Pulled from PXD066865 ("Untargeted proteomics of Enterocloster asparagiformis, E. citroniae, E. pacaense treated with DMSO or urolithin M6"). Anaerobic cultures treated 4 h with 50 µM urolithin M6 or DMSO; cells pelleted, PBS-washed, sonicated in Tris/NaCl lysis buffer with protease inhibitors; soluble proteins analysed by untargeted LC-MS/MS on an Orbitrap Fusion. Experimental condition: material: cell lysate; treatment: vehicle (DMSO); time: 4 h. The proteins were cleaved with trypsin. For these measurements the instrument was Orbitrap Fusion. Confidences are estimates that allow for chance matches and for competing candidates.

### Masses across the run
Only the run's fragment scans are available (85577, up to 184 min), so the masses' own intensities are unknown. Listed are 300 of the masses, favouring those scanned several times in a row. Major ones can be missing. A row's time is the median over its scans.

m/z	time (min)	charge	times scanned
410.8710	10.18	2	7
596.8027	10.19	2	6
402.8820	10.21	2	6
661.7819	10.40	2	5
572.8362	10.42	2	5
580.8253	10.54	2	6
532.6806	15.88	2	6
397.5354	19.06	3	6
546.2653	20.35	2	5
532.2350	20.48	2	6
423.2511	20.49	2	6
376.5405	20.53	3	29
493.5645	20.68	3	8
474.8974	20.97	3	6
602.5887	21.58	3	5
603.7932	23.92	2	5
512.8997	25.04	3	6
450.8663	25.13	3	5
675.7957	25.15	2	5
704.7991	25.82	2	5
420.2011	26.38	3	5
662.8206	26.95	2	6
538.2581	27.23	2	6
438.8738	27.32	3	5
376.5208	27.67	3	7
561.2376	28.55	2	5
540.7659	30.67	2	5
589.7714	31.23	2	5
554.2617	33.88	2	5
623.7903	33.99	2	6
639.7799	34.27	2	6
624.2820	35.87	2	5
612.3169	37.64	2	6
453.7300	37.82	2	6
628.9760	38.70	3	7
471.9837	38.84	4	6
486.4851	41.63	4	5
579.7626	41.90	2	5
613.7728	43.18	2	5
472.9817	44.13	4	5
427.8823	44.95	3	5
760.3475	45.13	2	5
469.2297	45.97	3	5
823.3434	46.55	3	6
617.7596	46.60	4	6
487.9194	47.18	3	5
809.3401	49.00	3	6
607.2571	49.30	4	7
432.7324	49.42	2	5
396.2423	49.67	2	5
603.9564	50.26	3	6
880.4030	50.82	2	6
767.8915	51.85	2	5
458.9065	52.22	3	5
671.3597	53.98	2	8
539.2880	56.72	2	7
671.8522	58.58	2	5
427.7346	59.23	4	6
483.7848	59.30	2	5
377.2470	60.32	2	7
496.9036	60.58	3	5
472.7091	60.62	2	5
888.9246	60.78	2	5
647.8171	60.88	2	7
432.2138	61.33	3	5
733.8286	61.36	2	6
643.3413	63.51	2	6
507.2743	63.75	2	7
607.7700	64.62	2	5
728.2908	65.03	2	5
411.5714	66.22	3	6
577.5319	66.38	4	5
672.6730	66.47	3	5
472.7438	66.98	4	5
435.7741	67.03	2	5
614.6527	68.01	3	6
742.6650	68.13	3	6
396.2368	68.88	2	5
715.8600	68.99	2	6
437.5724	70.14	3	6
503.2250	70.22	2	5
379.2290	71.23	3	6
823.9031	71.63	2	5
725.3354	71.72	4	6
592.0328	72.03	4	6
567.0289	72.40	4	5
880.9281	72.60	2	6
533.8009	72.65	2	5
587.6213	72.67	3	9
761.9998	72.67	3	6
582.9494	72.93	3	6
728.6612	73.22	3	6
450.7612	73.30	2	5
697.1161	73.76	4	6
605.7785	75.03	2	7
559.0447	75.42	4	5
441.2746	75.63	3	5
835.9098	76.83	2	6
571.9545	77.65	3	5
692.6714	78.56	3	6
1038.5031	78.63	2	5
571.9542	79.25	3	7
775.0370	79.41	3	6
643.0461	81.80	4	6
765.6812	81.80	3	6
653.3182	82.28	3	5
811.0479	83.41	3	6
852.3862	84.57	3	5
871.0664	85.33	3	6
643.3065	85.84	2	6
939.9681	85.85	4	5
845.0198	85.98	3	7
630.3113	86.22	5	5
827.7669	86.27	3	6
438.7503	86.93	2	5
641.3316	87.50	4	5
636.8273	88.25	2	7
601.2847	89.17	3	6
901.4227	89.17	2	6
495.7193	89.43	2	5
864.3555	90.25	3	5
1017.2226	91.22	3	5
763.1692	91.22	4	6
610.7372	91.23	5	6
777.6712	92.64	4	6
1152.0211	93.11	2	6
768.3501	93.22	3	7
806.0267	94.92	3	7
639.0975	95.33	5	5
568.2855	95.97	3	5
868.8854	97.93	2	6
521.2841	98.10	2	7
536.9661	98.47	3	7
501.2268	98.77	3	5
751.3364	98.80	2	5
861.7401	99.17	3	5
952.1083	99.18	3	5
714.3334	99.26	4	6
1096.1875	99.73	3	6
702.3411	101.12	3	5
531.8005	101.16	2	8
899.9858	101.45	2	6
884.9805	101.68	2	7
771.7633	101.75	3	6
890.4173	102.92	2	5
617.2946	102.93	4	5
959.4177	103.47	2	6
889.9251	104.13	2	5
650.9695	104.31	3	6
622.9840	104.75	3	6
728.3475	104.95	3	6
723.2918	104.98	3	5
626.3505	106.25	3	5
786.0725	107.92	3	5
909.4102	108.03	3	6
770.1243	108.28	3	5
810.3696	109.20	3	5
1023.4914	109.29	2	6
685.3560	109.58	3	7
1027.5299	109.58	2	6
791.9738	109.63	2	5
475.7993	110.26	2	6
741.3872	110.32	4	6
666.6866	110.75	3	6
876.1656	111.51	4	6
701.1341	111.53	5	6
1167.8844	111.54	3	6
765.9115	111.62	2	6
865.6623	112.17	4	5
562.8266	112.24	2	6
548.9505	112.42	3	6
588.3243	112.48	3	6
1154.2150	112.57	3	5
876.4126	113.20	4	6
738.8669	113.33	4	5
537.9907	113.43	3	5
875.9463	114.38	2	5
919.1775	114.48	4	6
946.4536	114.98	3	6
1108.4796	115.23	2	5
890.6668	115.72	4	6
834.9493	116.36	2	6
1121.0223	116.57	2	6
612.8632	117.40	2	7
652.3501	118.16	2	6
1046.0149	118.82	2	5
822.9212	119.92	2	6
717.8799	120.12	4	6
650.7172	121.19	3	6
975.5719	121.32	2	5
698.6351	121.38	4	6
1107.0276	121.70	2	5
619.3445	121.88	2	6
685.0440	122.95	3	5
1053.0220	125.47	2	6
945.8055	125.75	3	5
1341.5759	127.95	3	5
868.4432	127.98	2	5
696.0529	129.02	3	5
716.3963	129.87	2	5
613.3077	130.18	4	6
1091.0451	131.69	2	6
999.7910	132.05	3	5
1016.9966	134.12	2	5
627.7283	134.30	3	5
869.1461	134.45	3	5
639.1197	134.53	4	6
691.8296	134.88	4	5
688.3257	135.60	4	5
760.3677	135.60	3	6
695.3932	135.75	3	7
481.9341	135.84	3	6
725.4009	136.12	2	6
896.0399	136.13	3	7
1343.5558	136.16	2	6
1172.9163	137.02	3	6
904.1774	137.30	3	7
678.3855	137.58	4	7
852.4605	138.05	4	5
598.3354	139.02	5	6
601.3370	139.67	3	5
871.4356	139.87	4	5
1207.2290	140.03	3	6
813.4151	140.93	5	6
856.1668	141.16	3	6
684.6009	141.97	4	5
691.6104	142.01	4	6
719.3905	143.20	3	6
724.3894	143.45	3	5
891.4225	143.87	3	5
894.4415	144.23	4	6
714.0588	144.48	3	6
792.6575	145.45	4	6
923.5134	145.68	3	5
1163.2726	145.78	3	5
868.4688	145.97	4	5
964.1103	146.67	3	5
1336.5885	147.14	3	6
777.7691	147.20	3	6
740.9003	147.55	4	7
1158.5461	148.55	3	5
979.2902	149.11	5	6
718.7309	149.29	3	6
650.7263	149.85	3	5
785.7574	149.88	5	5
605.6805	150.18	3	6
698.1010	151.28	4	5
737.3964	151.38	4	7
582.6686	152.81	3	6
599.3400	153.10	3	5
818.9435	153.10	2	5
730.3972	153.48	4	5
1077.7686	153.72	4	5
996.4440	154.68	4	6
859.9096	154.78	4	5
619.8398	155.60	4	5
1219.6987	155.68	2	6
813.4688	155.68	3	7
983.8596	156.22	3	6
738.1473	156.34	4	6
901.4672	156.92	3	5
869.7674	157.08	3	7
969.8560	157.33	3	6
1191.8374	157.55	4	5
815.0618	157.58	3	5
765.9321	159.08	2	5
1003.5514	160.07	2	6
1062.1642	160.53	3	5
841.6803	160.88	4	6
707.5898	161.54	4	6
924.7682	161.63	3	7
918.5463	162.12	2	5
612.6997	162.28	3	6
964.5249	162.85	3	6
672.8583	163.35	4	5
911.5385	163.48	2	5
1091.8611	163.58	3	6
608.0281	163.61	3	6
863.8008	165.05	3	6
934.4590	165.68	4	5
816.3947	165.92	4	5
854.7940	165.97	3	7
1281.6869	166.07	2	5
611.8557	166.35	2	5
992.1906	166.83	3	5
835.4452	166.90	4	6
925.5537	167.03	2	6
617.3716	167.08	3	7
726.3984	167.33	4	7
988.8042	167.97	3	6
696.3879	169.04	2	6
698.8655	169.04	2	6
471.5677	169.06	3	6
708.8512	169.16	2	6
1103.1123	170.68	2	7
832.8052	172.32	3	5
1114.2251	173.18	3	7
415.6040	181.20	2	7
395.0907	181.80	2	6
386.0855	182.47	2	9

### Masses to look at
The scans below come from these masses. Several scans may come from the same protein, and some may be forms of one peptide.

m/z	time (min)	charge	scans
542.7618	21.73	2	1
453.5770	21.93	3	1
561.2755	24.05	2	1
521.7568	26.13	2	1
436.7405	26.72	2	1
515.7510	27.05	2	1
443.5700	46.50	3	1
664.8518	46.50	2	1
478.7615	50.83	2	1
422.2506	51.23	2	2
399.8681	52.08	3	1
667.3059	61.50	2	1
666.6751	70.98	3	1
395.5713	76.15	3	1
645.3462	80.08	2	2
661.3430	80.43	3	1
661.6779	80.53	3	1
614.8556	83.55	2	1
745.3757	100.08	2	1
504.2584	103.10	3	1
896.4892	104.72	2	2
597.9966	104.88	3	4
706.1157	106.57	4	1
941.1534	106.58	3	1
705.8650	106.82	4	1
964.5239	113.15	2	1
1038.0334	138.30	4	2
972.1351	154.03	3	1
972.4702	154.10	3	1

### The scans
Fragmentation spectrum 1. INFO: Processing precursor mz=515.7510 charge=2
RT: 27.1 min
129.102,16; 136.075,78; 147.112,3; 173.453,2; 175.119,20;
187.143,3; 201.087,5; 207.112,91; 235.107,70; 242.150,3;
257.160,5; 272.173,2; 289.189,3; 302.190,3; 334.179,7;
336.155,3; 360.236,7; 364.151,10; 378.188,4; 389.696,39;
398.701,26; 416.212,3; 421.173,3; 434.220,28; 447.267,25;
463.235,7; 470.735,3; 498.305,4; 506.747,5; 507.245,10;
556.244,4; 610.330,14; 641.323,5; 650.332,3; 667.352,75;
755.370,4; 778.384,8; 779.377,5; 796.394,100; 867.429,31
Matches:
* YAEGYSGKR | 99%
Ions assigned: 175.119 (y1); 360.236 (y3); 447.267 (y4); 610.330 (y5); 667.352 (y6); 334.179 (y6++); 796.394 (y7); 398.701 (y7++); 867.429 (y8); 434.220 (y8++); 235.107 (b2); 364.151 (b3); 421.173 (b4); 778.384 (y7-H2O); 389.696 (y7-H2O++); 207.112 (a2); 336.155 (a3); 506.747 (parent-H2O++); 201.087 (int(AE)); 136.075 (Y immonium)

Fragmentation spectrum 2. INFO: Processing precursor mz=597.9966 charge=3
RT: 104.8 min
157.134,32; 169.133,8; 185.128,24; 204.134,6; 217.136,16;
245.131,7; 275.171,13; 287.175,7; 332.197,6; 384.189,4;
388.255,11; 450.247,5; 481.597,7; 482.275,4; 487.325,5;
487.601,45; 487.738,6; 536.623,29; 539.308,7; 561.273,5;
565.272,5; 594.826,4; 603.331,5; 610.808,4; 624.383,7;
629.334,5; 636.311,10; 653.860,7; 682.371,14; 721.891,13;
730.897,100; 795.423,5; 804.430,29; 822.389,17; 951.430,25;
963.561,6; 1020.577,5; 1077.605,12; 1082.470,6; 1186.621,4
Matches:
* AIFPGTQGGPLEHVIAGK | 99%
Ions assigned: 204.134 (y2); 275.171 (y3); 388.255 (y4); 487.325 (y5); 624.383 (y6); 963.561 (y9); 1020.577 (y10); 1077.605 (y11); 539.308 (y11++); 603.331 (y12++); 653.860 (y13++); 682.371 (y14++); 730.897 (y15++); 487.601 (y15+++); 804.430 (y16++); 536.623 (y16+++); 185.128 (b2); 332.197 (b3); 594.826 (y12-NH3++); 721.891 (y15-H2O++); 795.423 (y16-H2O++); 157.134 (a2); 384.189 (int(PGTQ))

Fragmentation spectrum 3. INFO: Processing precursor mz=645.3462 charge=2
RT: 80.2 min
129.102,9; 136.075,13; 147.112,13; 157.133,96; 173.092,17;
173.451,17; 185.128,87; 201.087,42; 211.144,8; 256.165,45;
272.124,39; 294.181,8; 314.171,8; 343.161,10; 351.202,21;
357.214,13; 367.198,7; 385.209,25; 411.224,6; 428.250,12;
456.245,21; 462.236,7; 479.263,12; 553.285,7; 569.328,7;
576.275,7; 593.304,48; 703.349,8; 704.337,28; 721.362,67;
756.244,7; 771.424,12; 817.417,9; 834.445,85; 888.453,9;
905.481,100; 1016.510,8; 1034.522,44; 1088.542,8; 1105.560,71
Matches:
* ALAEALQNQGFK | 99%
Ions assigned: 147.112 (y1); 294.181 (y2); 351.202 (y3); 479.263 (y4); 593.304 (y5); 721.362 (y6); 834.445 (y7); 905.481 (y8); 1034.522 (y9); 1105.560 (y10); 553.285 (y10++); 185.128 (b2); 256.165 (b3); 385.209 (b4); 456.245 (b5); 569.328 (b6); 129.102 (y1-H2O); 462.236 (y4-NH3); 576.275 (y5-NH3); 704.337 (y6-NH3); 817.417 (y7-NH3); 888.453 (y8-NH3); 1016.510 (y9-H2O); 1088.542 (y10-NH3); 367.198 (b4-H2O); 157.133 (a2); 357.214 (a4); 428.250 (a5); 173.092 (int(AE-CO)); 201.087 (int(AE)); 272.124 (int(AEA)); 314.171 (int(LAE))

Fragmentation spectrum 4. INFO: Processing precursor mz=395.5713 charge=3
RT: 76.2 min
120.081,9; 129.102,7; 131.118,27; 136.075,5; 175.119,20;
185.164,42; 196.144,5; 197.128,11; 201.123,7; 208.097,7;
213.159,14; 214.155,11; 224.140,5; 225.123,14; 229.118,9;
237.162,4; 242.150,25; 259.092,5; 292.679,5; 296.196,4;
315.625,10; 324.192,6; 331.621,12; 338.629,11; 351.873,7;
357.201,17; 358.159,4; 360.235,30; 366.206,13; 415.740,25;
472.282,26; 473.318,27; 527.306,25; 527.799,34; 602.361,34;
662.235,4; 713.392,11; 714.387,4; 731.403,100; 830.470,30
Matches:
* LQLVEELGKR | 99%
Ions assigned: 175.119 (y1); 360.235 (y3); 473.318 (y4); 237.162 (y4++); 602.361 (y5); 731.403 (y6); 366.206 (y6++); 830.470 (y7); 415.740 (y7++); 472.282 (y8++); 242.150 (b2); 292.679 (y5-H2O++); 713.392 (y6-H2O); 357.201 (y6-H2O++); 527.306 (y9-H2O++); 527.799 (y9-NH3++); 224.140 (b2-H2O); 225.123 (b2-NH3); 214.155 (a2); 185.164 (int(LV-CO)); 201.123 (int(VE-CO)); 213.159 (int(LV)); 229.118 (int(VE)); 259.092 (int(EE)); 358.159 (int(VEE))

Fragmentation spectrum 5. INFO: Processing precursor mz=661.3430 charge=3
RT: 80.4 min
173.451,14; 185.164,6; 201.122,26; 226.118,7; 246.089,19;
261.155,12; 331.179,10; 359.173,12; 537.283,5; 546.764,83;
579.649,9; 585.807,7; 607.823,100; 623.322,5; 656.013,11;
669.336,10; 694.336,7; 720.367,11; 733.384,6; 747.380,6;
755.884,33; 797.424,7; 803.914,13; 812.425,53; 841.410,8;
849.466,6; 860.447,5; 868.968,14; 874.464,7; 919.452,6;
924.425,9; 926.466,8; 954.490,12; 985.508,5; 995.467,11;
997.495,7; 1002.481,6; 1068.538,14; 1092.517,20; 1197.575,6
Matches:
* GGMILANKEAAEKFNFNK | 99%
Ions assigned: 261.155 (y2); 669.336 (y5); 797.424 (y6); 926.466 (y7); 997.495 (y8); 1068.538 (y9); 1197.575 (y10); 720.367 (y12++); 755.884 (y13++); 812.425 (y14++); 868.968 (y15++); 579.649 (y15+++); 623.322 (y16+++); 246.089 (b3); 359.173 (b4); 985.508 (b10); 747.380 (y13-NH3++); 803.914 (y14-NH3++); 860.447 (y15-NH3++); 954.490 (y17-NH3++); 331.179 (a4); 537.283 (int(KFNF))

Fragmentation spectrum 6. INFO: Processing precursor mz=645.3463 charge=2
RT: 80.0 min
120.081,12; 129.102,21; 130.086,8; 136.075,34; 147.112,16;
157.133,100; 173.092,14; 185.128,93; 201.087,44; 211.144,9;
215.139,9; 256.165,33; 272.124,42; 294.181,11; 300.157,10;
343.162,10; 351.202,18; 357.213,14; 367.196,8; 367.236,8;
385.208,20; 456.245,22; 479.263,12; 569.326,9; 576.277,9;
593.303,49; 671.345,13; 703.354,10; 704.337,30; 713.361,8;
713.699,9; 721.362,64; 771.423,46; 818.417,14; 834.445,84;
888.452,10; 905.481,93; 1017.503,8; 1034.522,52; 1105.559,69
The same precursor as scan 3 and at about the same time. Recurring here: scan 3's y3, y4, y5, y6, y7, y8, y9 and y10.
Matches:
* ALAEALQNQGFK | 99%
Ions assigned: 147.112 (y1); 294.181 (y2); 351.202 (y3); 479.263 (y4); 593.303 (y5); 721.362 (y6); 834.445 (y7); 905.481 (y8); 1034.522 (y9); 1105.559 (y10); 185.128 (b2); 256.165 (b3); 385.208 (b4); 456.245 (b5); 569.326 (b6); 129.102 (y1-H2O); 130.086 (y1-NH3); 576.277 (y5-NH3); 704.337 (y6-NH3); 888.452 (y8-NH3); 1017.503 (y9-NH3); 367.196 (b4-H2O); 157.133 (a2); 357.213 (a4); 173.092 (int(AE-CO)); 201.087 (int(AE)); 272.124 (int(AEA)); 120.081 (F immonium)

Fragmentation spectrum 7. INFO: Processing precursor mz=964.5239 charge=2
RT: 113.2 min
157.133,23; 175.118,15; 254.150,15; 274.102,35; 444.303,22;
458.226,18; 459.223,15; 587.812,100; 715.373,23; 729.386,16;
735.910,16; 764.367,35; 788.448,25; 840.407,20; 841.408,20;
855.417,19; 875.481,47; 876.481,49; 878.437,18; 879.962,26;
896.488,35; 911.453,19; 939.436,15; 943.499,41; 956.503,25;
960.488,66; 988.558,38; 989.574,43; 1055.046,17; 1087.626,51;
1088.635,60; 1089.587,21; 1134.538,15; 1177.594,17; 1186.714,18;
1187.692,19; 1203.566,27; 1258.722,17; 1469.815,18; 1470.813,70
Matches:
* ALSADPDAVVISGGSDVLIK as its M+1 isotope | 90%
Ions assigned: 788.448 (y8); 875.481 (y9); 988.558 (y10); 1087.626 (y11); 1186.714 (y12); 1469.815 (y15); 458.226 (b5); 840.407 (b9); 254.150 (b3-H2O); 157.133 (a2); 274.102 (int(SAD)); 841.408 (b9 13C); 876.481 (y9 13C); 1088.635 (y11 13C); 1470.813 (y15 13C)

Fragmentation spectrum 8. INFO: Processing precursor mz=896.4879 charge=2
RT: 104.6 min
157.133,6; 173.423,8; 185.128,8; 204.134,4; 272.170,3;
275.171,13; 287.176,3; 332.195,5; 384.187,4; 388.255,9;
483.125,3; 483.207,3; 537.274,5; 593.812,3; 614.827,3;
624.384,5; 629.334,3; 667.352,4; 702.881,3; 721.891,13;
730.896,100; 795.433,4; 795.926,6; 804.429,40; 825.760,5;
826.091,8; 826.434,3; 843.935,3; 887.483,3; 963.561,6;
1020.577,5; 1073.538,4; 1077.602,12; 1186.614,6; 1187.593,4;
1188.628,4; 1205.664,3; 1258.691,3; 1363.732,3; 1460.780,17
The same neutral mass as scan 2, in a different charge state and at about the same time. The peaks in common include that scan's y3, y4, y6, y9, y10, y11, y15++ and y16++.
Matches:
* AIFPGTQGGPLEHVIAGK | 99%
Ions assigned: 204.134 (y2); 275.171 (y3); 388.255 (y4); 624.384 (y6); 963.561 (y9); 1020.577 (y10); 1077.602 (y11); 1205.664 (y12); 1363.732 (y14); 1460.780 (y15); 730.896 (y15++); 804.429 (y16++); 185.128 (b2); 332.195 (b3); 1188.628 (y12-NH3); 721.891 (y15-H2O++); 157.133 (a2); 887.483 (parent-H2O++); 384.187 (int(PGTQ))

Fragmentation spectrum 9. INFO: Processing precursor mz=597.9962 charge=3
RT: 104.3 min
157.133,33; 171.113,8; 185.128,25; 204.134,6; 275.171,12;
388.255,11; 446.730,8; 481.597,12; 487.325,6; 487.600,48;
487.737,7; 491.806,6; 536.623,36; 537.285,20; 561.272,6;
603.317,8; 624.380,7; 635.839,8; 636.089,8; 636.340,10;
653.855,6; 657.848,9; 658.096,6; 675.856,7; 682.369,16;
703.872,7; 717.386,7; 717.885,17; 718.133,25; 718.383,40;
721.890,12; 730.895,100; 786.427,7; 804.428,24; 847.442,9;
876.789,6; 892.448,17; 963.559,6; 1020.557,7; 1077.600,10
The same precursor as scan 2 and at about the same time. The peaks in common include scan 2's y9, y11, y13++, y14++, y15++, y15+++, y16++ and y16+++.
Matches:
* AIFPGTQGGPLEHVIAGK | 99%
Ions assigned: 204.134 (y2); 275.171 (y3); 388.255 (y4); 487.325 (y5); 624.380 (y6); 963.559 (y9); 1077.600 (y11); 653.855 (y13++); 682.369 (y14++); 730.895 (y15++); 487.600 (y15+++); 804.428 (y16++); 536.623 (y16+++); 185.128 (b2); 721.890 (y15-H2O++); 157.133 (a2)

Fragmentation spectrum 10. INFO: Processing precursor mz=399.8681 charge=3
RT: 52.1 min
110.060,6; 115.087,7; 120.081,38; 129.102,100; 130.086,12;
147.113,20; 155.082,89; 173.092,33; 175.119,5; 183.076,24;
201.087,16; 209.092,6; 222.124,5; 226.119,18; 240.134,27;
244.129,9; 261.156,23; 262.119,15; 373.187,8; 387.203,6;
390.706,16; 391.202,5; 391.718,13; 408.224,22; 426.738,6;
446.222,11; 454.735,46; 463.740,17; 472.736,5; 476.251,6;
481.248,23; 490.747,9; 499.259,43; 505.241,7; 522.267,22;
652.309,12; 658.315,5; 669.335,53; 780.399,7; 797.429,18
Relative to scan 5, the neutral mass is about 784.42 Da lighter. Shared peaks include scan 5's y2, y5 and y6. Shifted by that mass: that scan's b10 to 201.087 (b2 here).
Matches:
* EAAEKFNFNK | 99%
Ions assigned: 147.113 (y1); 261.156 (y2); 408.224 (y3); 522.267 (y4); 669.335 (y5); 797.429 (y6); 463.740 (y7++); 499.259 (y8++); 201.087 (b2); 129.102 (y1-H2O); 130.086 (y1-NH3); 391.202 (y3-NH3); 505.241 (y4-NH3); 652.309 (y5-NH3); 780.399 (y6-NH3); 390.706 (y6-NH3++); 454.735 (y7-H2O++); 490.747 (y8-NH3++); 183.076 (b2-H2O); 658.315 (b6-H2O); 173.092 (a2); 244.129 (a3); 262.119 (int(FN)); 476.251 (int(AEKF)); 120.081 (F immonium)

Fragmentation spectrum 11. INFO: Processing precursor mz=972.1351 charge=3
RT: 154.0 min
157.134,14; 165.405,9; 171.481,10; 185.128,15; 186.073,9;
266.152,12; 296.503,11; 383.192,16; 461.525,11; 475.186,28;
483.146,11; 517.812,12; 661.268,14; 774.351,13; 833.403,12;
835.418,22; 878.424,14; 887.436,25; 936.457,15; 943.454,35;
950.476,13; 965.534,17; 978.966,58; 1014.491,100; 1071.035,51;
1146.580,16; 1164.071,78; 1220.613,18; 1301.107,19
Matches:
* IAEC[+58.0055]IWLAATDFENQADYIRGEVTK | 90%
Ions assigned: 965.534 (y8); 835.418 (y14++); 943.454 (y16++); 978.966 (y17++); 1014.491 (y18++); 1071.035 (y19++); 1164.071 (y20++); 1220.613 (y21++); 1301.107 (y22++); 185.128 (b2); 475.186 (b4); 774.351 (b6); 887.436 (b7); 157.134 (a2)

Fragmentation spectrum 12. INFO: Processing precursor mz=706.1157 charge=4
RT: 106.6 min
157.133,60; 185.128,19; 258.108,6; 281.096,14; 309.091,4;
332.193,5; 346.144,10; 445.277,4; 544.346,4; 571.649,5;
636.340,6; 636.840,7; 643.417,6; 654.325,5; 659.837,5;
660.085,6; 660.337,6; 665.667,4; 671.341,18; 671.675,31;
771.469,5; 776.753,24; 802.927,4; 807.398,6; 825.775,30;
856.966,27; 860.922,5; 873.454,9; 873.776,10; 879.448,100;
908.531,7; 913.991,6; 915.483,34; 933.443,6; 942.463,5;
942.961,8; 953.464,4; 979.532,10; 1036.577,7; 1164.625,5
Matches:
* AIC[+58.0055]FGEALKPEFKEYQHQVVLNAK as its M+1 isotope | 90%
Ions assigned: 332.193 (y3); 445.277 (y4); 544.346 (y5); 643.417 (y6); 771.469 (y7); 908.531 (y8); 915.483 (y15++); 979.532 (y16++); 1164.625 (y20++); 776.753 (y20+++); 825.775 (y21+++); 879.448 (y22+++); 659.837 (y22++++); 185.128 (b2); 346.144 (b3); 157.133 (a2); 258.108 (int(GEA)); 281.096 (int(C[+58.0055]F-CO)); 309.091 (int(C[+58.0055]F)); 660.085 (y22++++ 13C); 660.337 (y22++++ 13C2)

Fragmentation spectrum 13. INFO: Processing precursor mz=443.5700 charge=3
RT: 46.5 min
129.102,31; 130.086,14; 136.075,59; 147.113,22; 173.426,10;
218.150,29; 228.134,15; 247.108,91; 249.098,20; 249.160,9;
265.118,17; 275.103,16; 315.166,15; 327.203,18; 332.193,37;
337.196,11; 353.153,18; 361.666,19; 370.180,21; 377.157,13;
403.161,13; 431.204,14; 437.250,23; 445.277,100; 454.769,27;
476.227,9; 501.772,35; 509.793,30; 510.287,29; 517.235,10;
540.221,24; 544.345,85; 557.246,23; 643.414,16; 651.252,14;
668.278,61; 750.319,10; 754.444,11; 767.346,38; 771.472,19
Matches:
* EYQHQVVLNAK | 99%
Ions assigned: 147.113 (y1); 218.150 (y2); 332.193 (y3); 445.277 (y4); 544.345 (y5); 643.414 (y6); 771.472 (y7); 454.769 (y8++); 129.102 (y1-H2O); 130.086 (y1-NH3); 315.166 (y3-NH3); 754.444 (y7-NH3); 510.287 (y9-NH3++); 275.103 (b2-H2O); 403.161 (b3-H2O); 540.221 (b4-H2O); 668.278 (b5-H2O); 767.346 (b6-H2O); 265.118 (a2); 228.134 (int(QV)); 327.203 (int(QVV)); 557.246 (int(YQHQ)); 136.075 (Y immonium)

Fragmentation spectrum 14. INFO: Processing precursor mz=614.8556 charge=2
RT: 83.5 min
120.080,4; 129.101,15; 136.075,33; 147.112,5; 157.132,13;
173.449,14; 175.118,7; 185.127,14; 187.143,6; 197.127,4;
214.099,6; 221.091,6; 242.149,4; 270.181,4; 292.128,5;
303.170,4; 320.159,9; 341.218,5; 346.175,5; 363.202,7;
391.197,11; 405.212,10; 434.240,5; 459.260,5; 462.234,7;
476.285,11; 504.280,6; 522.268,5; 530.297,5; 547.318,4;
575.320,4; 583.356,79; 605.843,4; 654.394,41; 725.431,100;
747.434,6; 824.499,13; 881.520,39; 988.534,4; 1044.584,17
Matches:
* LAYGVAAPTPIR | 99%
Ions assigned: 175.118 (y1); 583.356 (y5); 654.394 (y6); 725.431 (y7); 824.499 (y8); 881.520 (y9); 1044.584 (y10); 185.127 (b2); 405.212 (b4); 504.280 (b5); 575.320 (b6); 157.132 (a2); 476.285 (a5); 221.091 (int(YG)); 242.149 (int(VAA)); 292.128 (int(AYG)); 320.159 (int(YGV)); 391.197 (int(AYGV)); 136.075 (Y immonium)

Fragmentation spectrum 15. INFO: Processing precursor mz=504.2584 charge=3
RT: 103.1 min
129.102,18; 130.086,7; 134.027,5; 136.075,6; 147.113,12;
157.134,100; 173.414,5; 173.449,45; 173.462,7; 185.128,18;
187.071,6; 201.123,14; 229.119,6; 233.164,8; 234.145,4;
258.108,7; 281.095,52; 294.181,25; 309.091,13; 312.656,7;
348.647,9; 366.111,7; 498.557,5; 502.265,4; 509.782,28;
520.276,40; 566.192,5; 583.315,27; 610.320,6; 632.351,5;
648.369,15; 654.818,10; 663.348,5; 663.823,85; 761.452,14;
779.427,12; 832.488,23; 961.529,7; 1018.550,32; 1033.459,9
Matches:
* AIC[+58.0055]FGEALKPEFK | 90%
Ions assigned: 147.113 (y1); 294.181 (y2); 520.276 (y4); 648.369 (y5); 761.452 (y6); 832.488 (y7); 961.529 (y8); 1018.550 (y9); 509.782 (y9++); 583.315 (y10++); 663.823 (y11++); 185.128 (b2); 129.102 (y1-H2O); 130.086 (y1-NH3); 502.265 (y4-H2O); 654.818 (y11-H2O++); 157.134 (a2); 187.071 (int(GE)); 258.108 (int(GEA)); 281.095 (int(C[+58.0055]F-CO)); 309.091 (int(C[+58.0055]F)); 366.111 (int(C[+58.0055]FG))

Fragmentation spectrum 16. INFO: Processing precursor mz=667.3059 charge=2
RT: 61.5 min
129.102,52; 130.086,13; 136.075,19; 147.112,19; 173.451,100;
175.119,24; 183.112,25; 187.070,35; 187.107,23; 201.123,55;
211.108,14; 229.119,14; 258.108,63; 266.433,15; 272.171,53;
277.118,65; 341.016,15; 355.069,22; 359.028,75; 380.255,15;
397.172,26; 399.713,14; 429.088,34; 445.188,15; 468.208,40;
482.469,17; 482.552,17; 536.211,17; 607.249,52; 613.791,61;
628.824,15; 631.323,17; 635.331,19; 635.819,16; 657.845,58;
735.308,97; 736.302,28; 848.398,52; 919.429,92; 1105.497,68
Matches:
* EVGEAIQAEC[+58.0055]AR | 90%
Ions assigned: 175.119 (y1); 536.211 (y4); 607.249 (y5); 735.308 (y6); 848.398 (y7); 919.429 (y8); 1105.497 (y10); 229.119 (b2); 211.108 (b2-H2O); 397.172 (b4-H2O); 468.208 (b5-H2O); 201.123 (a2); 258.108 (int(GEA))

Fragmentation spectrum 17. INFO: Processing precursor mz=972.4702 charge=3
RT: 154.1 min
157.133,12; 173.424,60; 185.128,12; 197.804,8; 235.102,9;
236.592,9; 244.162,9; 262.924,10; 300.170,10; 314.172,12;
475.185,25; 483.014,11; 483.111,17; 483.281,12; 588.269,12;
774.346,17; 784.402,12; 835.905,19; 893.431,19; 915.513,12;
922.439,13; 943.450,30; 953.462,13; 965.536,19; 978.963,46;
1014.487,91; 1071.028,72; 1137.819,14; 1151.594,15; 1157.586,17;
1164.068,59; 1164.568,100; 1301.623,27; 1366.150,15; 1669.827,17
Matches:
* IAEC[+58.0055]IWLAATDFENQADYIRGEVTK as its M+1 isotope | 90%
Ions assigned: 965.536 (y8); 483.281 (y8++); 1151.594 (y10); 1669.827 (y14); 943.450 (y16++); 978.963 (y17++); 1014.487 (y18++); 1071.028 (y19++); 1164.068 (y20++); 185.128 (b2); 314.172 (b3); 475.185 (b4); 588.269 (b5); 774.346 (b6); 157.133 (a2); 300.170 (int(IW)); 1164.568 (y20++ 13C)

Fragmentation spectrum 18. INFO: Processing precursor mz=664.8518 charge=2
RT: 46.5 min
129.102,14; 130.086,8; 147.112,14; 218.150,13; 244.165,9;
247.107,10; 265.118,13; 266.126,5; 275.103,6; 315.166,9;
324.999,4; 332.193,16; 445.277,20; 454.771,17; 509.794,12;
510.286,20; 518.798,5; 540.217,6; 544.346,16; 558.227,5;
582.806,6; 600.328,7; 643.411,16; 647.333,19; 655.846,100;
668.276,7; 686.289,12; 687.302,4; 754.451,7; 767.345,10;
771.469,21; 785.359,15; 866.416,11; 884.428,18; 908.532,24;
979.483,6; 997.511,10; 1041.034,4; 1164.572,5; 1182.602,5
Same neutral mass as scan 13, at another charge and at about the same time. Shared peaks include that scan's y1, y2, y3, y4, y5, y6, y7 and y8++.
Matches:
* EYQHQVVLNAK | 99%
Ions assigned: 147.112 (y1); 218.150 (y2); 332.193 (y3); 445.277 (y4); 544.346 (y5); 643.411 (y6); 771.469 (y7); 908.532 (y8); 454.771 (y8++); 518.798 (y9++); 600.328 (y10++); 558.227 (b4); 686.289 (b5); 785.359 (b6); 884.428 (b7); 997.511 (b8); 1182.602 (b10); 129.102 (y1-H2O); 130.086 (y1-NH3); 315.166 (y3-NH3); 754.451 (y7-NH3); 510.286 (y9-NH3++); 275.103 (b2-H2O); 540.217 (b4-H2O); 668.276 (b5-H2O); 767.345 (b6-H2O); 866.416 (b7-H2O); 1164.572 (b10-H2O); 265.118 (a2); 655.846 (parent-H2O++); 266.126 (int(QH))

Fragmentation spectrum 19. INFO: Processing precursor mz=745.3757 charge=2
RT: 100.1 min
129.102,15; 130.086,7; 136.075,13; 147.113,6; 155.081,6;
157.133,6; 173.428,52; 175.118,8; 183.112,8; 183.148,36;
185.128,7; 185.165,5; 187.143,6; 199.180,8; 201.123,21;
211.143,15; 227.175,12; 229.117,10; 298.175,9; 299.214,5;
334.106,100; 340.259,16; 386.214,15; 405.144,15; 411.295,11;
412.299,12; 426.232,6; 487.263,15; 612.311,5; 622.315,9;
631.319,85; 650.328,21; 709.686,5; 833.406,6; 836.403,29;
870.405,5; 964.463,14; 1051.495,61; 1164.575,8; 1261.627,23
Matches:
* EVPISQWYTGPGR | 99%
Ions assigned: 175.118 (y1); 386.214 (y4); 487.263 (y5); 650.328 (y6); 836.403 (y7); 964.463 (y8); 1051.495 (y9); 1164.575 (y10); 1261.627 (y11); 631.319 (y11++); 229.117 (b2); 622.315 (y11-H2O++); 201.123 (a2); 298.175 (a3); 155.081 (int(GP)); 183.148 (int(PI-CO)); 211.143 (int(PI)); 426.232 (int(PISQ)); 612.311 (int(PISQW)); 136.075 (Y immonium)

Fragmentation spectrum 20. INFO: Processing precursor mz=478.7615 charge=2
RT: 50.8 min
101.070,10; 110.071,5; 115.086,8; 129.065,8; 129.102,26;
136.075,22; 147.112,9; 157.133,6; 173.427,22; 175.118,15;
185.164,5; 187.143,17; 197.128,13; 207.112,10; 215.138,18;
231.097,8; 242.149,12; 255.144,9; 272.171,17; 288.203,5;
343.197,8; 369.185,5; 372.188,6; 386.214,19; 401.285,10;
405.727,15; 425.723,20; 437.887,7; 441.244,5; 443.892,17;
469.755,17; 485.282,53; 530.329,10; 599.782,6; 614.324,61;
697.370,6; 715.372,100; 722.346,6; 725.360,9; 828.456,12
Matches:
* GALTEVNPR | 99%
Ions assigned: 175.118 (y1); 272.171 (y2); 386.214 (y3); 485.282 (y4); 614.324 (y5); 715.372 (y6); 828.456 (y7); 129.065 (b2); 242.149 (b3); 343.197 (b4); 255.144 (y2-NH3); 369.185 (y3-NH3); 405.727 (y7-H2O++); 441.244 (y8-H2O++); 101.070 (a2); 469.755 (parent-H2O++); 187.143 (int(LT-CO)); 197.128 (int(LT-H2O)); 215.138 (int(LT)); 231.097 (int(TE))

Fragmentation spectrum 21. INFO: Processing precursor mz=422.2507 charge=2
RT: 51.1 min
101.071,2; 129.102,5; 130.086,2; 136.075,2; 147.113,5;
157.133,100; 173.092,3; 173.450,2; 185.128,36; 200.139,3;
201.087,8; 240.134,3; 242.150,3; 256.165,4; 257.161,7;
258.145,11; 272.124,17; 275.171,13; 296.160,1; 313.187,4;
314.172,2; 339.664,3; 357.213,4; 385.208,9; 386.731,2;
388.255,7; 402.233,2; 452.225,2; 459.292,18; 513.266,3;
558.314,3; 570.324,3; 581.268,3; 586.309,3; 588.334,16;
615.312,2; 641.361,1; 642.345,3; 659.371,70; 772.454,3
Matches:
* ALAEALQK | 99%
Ions assigned: 147.113 (y1); 275.171 (y2); 388.255 (y3); 459.292 (y4); 588.334 (y5); 659.371 (y6); 772.454 (y7); 386.731 (y7++); 185.128 (b2); 256.165 (b3); 385.208 (b4); 129.102 (y1-H2O); 130.086 (y1-NH3); 257.161 (y2-H2O); 258.145 (y2-NH3); 570.324 (y5-H2O); 641.361 (y6-H2O); 642.345 (y6-NH3); 157.133 (a2); 357.213 (a4); 173.092 (int(AE-CO)); 201.087 (int(AE)); 242.150 (int(LQ)); 272.124 (int(AEA)); 296.160 (int(LAE-H2O)); 313.187 (int(ALQ)); 314.172 (int(LAE)); 101.071 (Q immonium)

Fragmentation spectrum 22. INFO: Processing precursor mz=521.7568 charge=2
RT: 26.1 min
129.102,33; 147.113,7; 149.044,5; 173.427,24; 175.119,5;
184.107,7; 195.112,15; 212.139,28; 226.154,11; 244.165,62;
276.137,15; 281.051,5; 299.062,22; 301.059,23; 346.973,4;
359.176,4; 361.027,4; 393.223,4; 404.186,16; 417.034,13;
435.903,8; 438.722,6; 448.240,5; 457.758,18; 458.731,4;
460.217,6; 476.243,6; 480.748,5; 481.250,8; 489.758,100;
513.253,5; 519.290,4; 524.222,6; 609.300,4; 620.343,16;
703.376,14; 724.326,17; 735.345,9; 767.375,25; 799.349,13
Matches:
* M(ox)KM(ox)TFQPK | 99%
Ions assigned: 147.113 (y1); 244.165 (y2); 519.290 (y4); 620.343 (y5); 767.375 (y6); 448.240 (y7++); 276.137 (b2); 524.222 (b4); 799.349 (b6); 129.102 (y1-H2O); 226.154 (y2-H2O); 703.376 (y6-CH4SO); 212.139 (b2-CH4SO); 359.176 (b3-CH4SO); 735.345 (b6-CH4SO); 489.758 (parent-CH4SO++)

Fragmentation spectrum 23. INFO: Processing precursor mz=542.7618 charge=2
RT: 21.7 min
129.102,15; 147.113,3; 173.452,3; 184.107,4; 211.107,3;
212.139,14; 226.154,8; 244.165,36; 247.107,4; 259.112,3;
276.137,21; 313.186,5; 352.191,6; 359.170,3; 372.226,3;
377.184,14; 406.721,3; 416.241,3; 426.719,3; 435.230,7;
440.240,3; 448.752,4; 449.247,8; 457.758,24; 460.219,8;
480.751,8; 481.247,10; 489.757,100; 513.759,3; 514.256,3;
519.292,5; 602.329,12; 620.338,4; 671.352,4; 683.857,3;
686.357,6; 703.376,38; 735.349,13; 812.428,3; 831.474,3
Relative to scan 22, this peptide measures about 42.01 Da heavier. Recurring here: scan 22's y1, y2, y4 and y5.
Matches:
* (ac)-M(ox)KM(ox)TFQPK | 99%
Ions assigned: 147.113 (y1); 244.165 (y2); 372.226 (y3); 519.292 (y4); 620.338 (y5); 129.102 (y1-H2O); 226.154 (y2-H2O); 602.329 (y5-H2O); 703.376 (y6-CH4SO); 831.474 (y7-CH4SO)

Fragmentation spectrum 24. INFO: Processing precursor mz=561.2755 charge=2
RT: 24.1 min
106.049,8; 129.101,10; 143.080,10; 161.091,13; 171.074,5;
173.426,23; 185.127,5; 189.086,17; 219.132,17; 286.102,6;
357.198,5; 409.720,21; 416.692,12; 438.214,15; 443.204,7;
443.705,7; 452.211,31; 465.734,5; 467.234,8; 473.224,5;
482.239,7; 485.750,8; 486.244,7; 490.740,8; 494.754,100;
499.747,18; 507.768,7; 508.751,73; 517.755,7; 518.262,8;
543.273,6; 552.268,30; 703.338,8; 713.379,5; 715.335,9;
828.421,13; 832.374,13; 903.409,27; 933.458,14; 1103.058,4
Matches:
* STDKRDEALS | 99%
Ions assigned: 106.049 (y1); 219.132 (y2); 409.720 (y7++); 933.458 (y8); 467.234 (y8++); 517.755 (y9++); 189.086 (b2); 703.338 (b6); 832.374 (b7); 416.692 (b7++); 903.409 (b8); 452.211 (b8++); 508.751 (b9++); 171.074 (b2-H2O); 286.102 (b3-H2O); 443.204 (b8-H2O++); 499.747 (b9-H2O++); 161.091 (a2); 552.268 (parent-H2O++); 185.127 (int(AL)); 443.705 (b8-H2O++ 13C); 518.262 (y9++ 13C)

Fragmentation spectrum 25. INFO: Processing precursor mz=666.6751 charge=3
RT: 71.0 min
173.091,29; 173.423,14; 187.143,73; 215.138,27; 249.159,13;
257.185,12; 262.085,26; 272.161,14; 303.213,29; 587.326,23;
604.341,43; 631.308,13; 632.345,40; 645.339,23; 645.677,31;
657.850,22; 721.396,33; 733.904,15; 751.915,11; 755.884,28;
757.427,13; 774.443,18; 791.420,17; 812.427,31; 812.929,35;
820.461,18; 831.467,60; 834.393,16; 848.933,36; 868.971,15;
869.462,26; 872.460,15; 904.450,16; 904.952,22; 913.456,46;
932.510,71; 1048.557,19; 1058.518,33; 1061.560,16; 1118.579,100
Matches:
* TAENDGYKAVQVGFVDKR as its M+1 isotope | 80%
Ions assigned: 303.213 (y2); 721.396 (y6); 820.461 (y7); 733.904 (y13++); 791.420 (y14++); 173.091 (b2); 904.450 (y16-NH3++); 904.952 (y16-NH3++ 13C)

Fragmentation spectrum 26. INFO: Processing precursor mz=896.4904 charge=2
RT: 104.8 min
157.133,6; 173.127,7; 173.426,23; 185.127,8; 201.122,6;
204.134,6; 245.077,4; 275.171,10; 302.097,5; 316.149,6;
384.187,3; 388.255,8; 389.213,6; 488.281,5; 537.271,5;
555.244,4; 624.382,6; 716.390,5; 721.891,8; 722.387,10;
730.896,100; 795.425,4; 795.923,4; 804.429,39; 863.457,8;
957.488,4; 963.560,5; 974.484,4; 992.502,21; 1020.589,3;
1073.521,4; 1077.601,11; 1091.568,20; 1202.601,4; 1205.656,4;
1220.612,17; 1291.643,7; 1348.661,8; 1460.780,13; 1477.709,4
The same neutral mass as scan 9, in a different charge state. Shared peaks include scan 9's y2, y3, y4, y6, y9, y11, y15++ and y16++.
Matches:
* AIFPGTQGGPLEHVIAGK | 99%
Ions assigned: 204.134 (y2); 275.171 (y3); 388.255 (y4); 624.382 (y6); 963.560 (y9); 1020.589 (y10); 1077.601 (y11); 1205.656 (y12); 1460.780 (y15); 730.896 (y15++); 804.429 (y16++); 185.127 (b2); 721.891 (y15-H2O++); 722.387 (y15-NH3++); 795.425 (y16-H2O++); 795.923 (y16-NH3++); 157.133 (a2); 384.187 (int(PGTQ))
Looks chimeric with: SLDEGAEVEFEVVNGAK [z=2] - 201.122 (b2); 316.149 (b3); 389.213 (y4); 488.281 (y5); 716.390 (y7); 863.457 (y8); 992.502 (y9); 1091.568 (y10); 1220.612 (y11); 1291.643 (y12); 1477.709 (y14)

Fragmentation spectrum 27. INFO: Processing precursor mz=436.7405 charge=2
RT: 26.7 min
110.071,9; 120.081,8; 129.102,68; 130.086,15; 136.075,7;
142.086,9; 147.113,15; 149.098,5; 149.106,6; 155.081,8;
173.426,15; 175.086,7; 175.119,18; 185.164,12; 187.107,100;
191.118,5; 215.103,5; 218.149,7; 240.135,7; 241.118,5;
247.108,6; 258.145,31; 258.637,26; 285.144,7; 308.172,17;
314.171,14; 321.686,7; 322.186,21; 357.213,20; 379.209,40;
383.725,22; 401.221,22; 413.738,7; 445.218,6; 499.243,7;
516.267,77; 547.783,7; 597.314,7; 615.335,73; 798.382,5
Matches:
* AK(cm)VHGFR | 75%
Ions assigned: 175.119 (y1); 322.186 (y2); 379.209 (y3); 516.267 (y4); 258.637 (y4++); 615.335 (y5); 308.172 (y5++); 401.221 (y6++); 258.145 (b2); 357.213 (b3); 499.243 (y4-NH3); 240.135 (b2-H2O); 241.118 (b2-NH3); 110.071 (H immonium); 120.081 (F immonium)

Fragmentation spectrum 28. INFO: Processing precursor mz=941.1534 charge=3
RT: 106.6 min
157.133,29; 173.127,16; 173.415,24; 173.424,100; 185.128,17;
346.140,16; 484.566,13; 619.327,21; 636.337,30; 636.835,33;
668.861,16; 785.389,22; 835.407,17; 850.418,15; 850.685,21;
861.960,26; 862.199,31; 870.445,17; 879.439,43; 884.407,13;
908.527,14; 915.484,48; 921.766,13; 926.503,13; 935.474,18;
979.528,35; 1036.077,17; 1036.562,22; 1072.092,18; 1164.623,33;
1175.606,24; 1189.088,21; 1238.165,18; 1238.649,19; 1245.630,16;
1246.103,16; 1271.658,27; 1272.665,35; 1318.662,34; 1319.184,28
Matches:
* AIC[+58.0055]FGEALKPEFKEYQHQVVLNAK as its M+1 isotope | 90%
Ions assigned: 908.527 (y8); 915.484 (y15++); 979.528 (y16++); 1036.077 (y17++); 1164.623 (y20++); 1238.165 (y21++); 1318.662 (y22++); 879.439 (y22+++); 185.128 (b2); 346.140 (b3); 884.407 (b15-NH3++); 157.133 (a2)

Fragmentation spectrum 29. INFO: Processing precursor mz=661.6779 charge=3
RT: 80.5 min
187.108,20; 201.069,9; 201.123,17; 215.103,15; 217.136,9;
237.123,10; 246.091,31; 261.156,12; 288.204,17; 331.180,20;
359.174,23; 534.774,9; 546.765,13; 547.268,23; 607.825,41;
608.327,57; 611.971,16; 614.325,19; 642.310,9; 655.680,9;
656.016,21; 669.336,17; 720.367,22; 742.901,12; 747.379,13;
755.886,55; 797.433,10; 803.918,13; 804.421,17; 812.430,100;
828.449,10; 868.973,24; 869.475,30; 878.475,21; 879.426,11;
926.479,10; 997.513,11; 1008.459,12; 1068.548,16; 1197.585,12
Matches:
* GGMILANKEAAEKFNFNK as its M+1 isotope | 99%
Ions assigned: 261.156 (y2); 669.336 (y5); 797.433 (y6); 926.479 (y7); 997.513 (y8); 1068.548 (y9); 534.774 (y9++); 1197.585 (y10); 720.367 (y12++); 755.886 (y13++); 812.430 (y14++); 868.973 (y15++); 246.091 (b3); 359.174 (b4); 747.379 (y13-NH3++); 803.918 (y14-NH3++); 331.180 (a4); 804.421 (y14-NH3++ 13C); 869.475 (y15++ 13C)

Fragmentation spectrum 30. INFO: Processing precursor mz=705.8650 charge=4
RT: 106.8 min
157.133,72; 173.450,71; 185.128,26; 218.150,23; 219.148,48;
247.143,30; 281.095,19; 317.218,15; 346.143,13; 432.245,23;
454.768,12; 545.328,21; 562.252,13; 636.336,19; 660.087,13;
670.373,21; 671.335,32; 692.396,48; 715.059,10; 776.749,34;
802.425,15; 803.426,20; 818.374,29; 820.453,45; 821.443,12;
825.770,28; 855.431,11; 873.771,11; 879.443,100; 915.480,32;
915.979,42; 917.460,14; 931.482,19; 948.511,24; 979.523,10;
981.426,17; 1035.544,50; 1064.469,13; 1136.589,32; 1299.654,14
Matches:
* AIC[+58.0055]FGEALKPEFKEYQHQVVLNAK | 90%
Ions assigned: 218.150 (y2); 454.768 (y8++); 802.425 (y13++); 915.480 (y15++); 979.523 (y16++); 776.749 (y20+++); 825.770 (y21+++); 879.443 (y22+++); 185.128 (b2); 346.143 (b3); 157.133 (a2); 915.979 (y15++ 13C)
Looks chimeric with: VFEGEAGQYTSQQFLDVAK [z=3] - 247.143 (b2); 317.218 (y3); 432.245 (y4); 545.328 (y5); 562.252 (b5); 692.396 (y6); 820.453 (y7); 948.511 (y8); 981.426 (b9); 1035.544 (y9); 1136.589 (y10); 1299.654 (y11)

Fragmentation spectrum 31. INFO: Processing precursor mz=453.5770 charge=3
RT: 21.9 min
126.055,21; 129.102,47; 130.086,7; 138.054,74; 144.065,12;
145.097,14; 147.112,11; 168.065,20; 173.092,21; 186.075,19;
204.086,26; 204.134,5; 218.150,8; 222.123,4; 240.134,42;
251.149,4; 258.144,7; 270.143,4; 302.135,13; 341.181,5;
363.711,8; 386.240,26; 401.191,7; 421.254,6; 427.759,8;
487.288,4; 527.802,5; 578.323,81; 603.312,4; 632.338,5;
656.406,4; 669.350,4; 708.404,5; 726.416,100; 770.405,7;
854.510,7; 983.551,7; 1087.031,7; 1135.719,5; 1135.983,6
Matches:
* TAEKPAATPAAK, carrying O-linked sugar of composition HexNAc1 (+203.079 Da) at an undetermined site | 90%
Ions assigned: 147.112 (y1); 218.150 (y2); 145.097 (y3++); 386.240 (y4); 487.288 (y5); 726.416 (y8); 363.711 (y8++); 854.510 (y9); 427.759 (y9++); 983.551 (y10); 527.802 (y11++); 173.092 (b2); 302.135 (b3); 770.405 (b8); 129.102 (y1-H2O); 130.086 (y1-NH3); 708.404 (y8-H2O); 138.054 (HexNAc fragment); 144.065 (HexNAc fragment); 168.065 (HexNAc-2H2O); 186.075 (HexNAc-H2O); 204.086 (HexNAc); 578.323 (Y0++); 240.134 (int(PAA)); 258.144 (int(EK)); 270.143 (int(ATP)); 341.181 (int(PAAT))

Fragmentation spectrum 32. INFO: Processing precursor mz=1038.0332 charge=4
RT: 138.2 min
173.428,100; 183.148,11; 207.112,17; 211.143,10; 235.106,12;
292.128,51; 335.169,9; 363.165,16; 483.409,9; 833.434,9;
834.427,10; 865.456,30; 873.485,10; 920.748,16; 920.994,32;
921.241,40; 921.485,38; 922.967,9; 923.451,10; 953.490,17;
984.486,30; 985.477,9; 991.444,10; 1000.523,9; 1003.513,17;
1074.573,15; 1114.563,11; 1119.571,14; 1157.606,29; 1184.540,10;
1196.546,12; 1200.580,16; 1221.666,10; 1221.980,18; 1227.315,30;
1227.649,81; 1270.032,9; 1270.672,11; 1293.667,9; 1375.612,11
Matches: unidentified

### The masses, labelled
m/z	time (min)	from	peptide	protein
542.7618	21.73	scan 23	(ac)-M(ox)KM(ox)TFQPK	rpmH
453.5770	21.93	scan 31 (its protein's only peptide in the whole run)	TAEKPAATPAAK with O-linked sugar of composition HexNAc1 (+203.079 Da) (unlocalised)	ABC-type glycerol-3-phosphate transport system substrate-binding protein (A0A3E2VR37) (rests on one peptide)
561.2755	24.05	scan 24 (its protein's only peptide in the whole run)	STDKRDEALS	Hydrolase, NUDIX family (C0CX89) (rests on one peptide)
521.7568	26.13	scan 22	M(ox)KM(ox)TFQPK	rpmH
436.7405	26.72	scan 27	AK(cm)VHGFR (uncertain)	rpmH, if the peptide is right
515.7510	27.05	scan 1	YAEGYSGKR	glyA
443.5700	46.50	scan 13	EYQHQVVLNAK	glyA
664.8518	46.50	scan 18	EYQHQVVLNAK	glyA
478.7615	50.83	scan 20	GALTEVNPR	xdhB
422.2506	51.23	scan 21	ALAEALQK	glyA
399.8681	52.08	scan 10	EAAEKFNFNK	glyA
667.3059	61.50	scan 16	EVGEAIQAEC[+58.0055]AR	glyA
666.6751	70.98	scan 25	TAENDGYKAVQVGFVDKR as its M+1 isotope (uncertain)	rplC, if the peptide is right
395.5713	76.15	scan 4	LQLVEELGKR	xdhB
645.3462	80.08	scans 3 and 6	ALAEALQNQGFK	a variant or close relative of glyA
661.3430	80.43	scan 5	GGMILANKEAAEKFNFNK	glyA
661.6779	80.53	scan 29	GGMILANKEAAEKFNFNK as its M+1 isotope	glyA
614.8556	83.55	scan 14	LAYGVAAPTPIR	xdhB
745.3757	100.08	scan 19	EVPISQWYTGPGR	xdhB
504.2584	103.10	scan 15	AIC[+58.0055]FGEALKPEFK	glyA
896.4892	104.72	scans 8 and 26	AIFPGTQGGPLEHVIAGK	glyA
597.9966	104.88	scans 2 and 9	AIFPGTQGGPLEHVIAGK	glyA
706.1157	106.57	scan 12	AIC[+58.0055]FGEALKPEFKEYQHQVVLNAK as its M+1 isotope	glyA
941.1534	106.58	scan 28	AIC[+58.0055]FGEALKPEFKEYQHQVVLNAK as its M+1 isotope	glyA
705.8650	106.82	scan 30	AIC[+58.0055]FGEALKPEFKEYQHQVVLNAK	glyA
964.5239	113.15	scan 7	ALSADPDAVVISGGSDVLIK as its M+1 isotope	a variant or close relative of xdhB
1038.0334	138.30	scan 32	unknown	-
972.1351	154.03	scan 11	IAEC[+58.0055]IWLAATDFENQADYIRGEVTK	a variant or close relative of glyA
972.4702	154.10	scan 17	IAEC[+58.0055]IWLAATDFENQADYIRGEVTK as its M+1 isotope	a variant or close relative of glyA

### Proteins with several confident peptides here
- Scans 1, 2, 3, 5, 6, 8, 9, 10, 11, 12, 13, 15, 16, 17, 18, 21, 26, 28, 29 and 30: 11 peptides of Serine hydroxymethyltransferase (glyA, A0ABV1D6K5, Enterocloster hominis) or of its close relatives.
- Scans 4, 7, 14, 19 and 20: 5 peptides of Xanthine dehydrogenase subunit XdhB (xdhB, A0ABV1D6P2, Enterocloster hominis) or of its close relatives.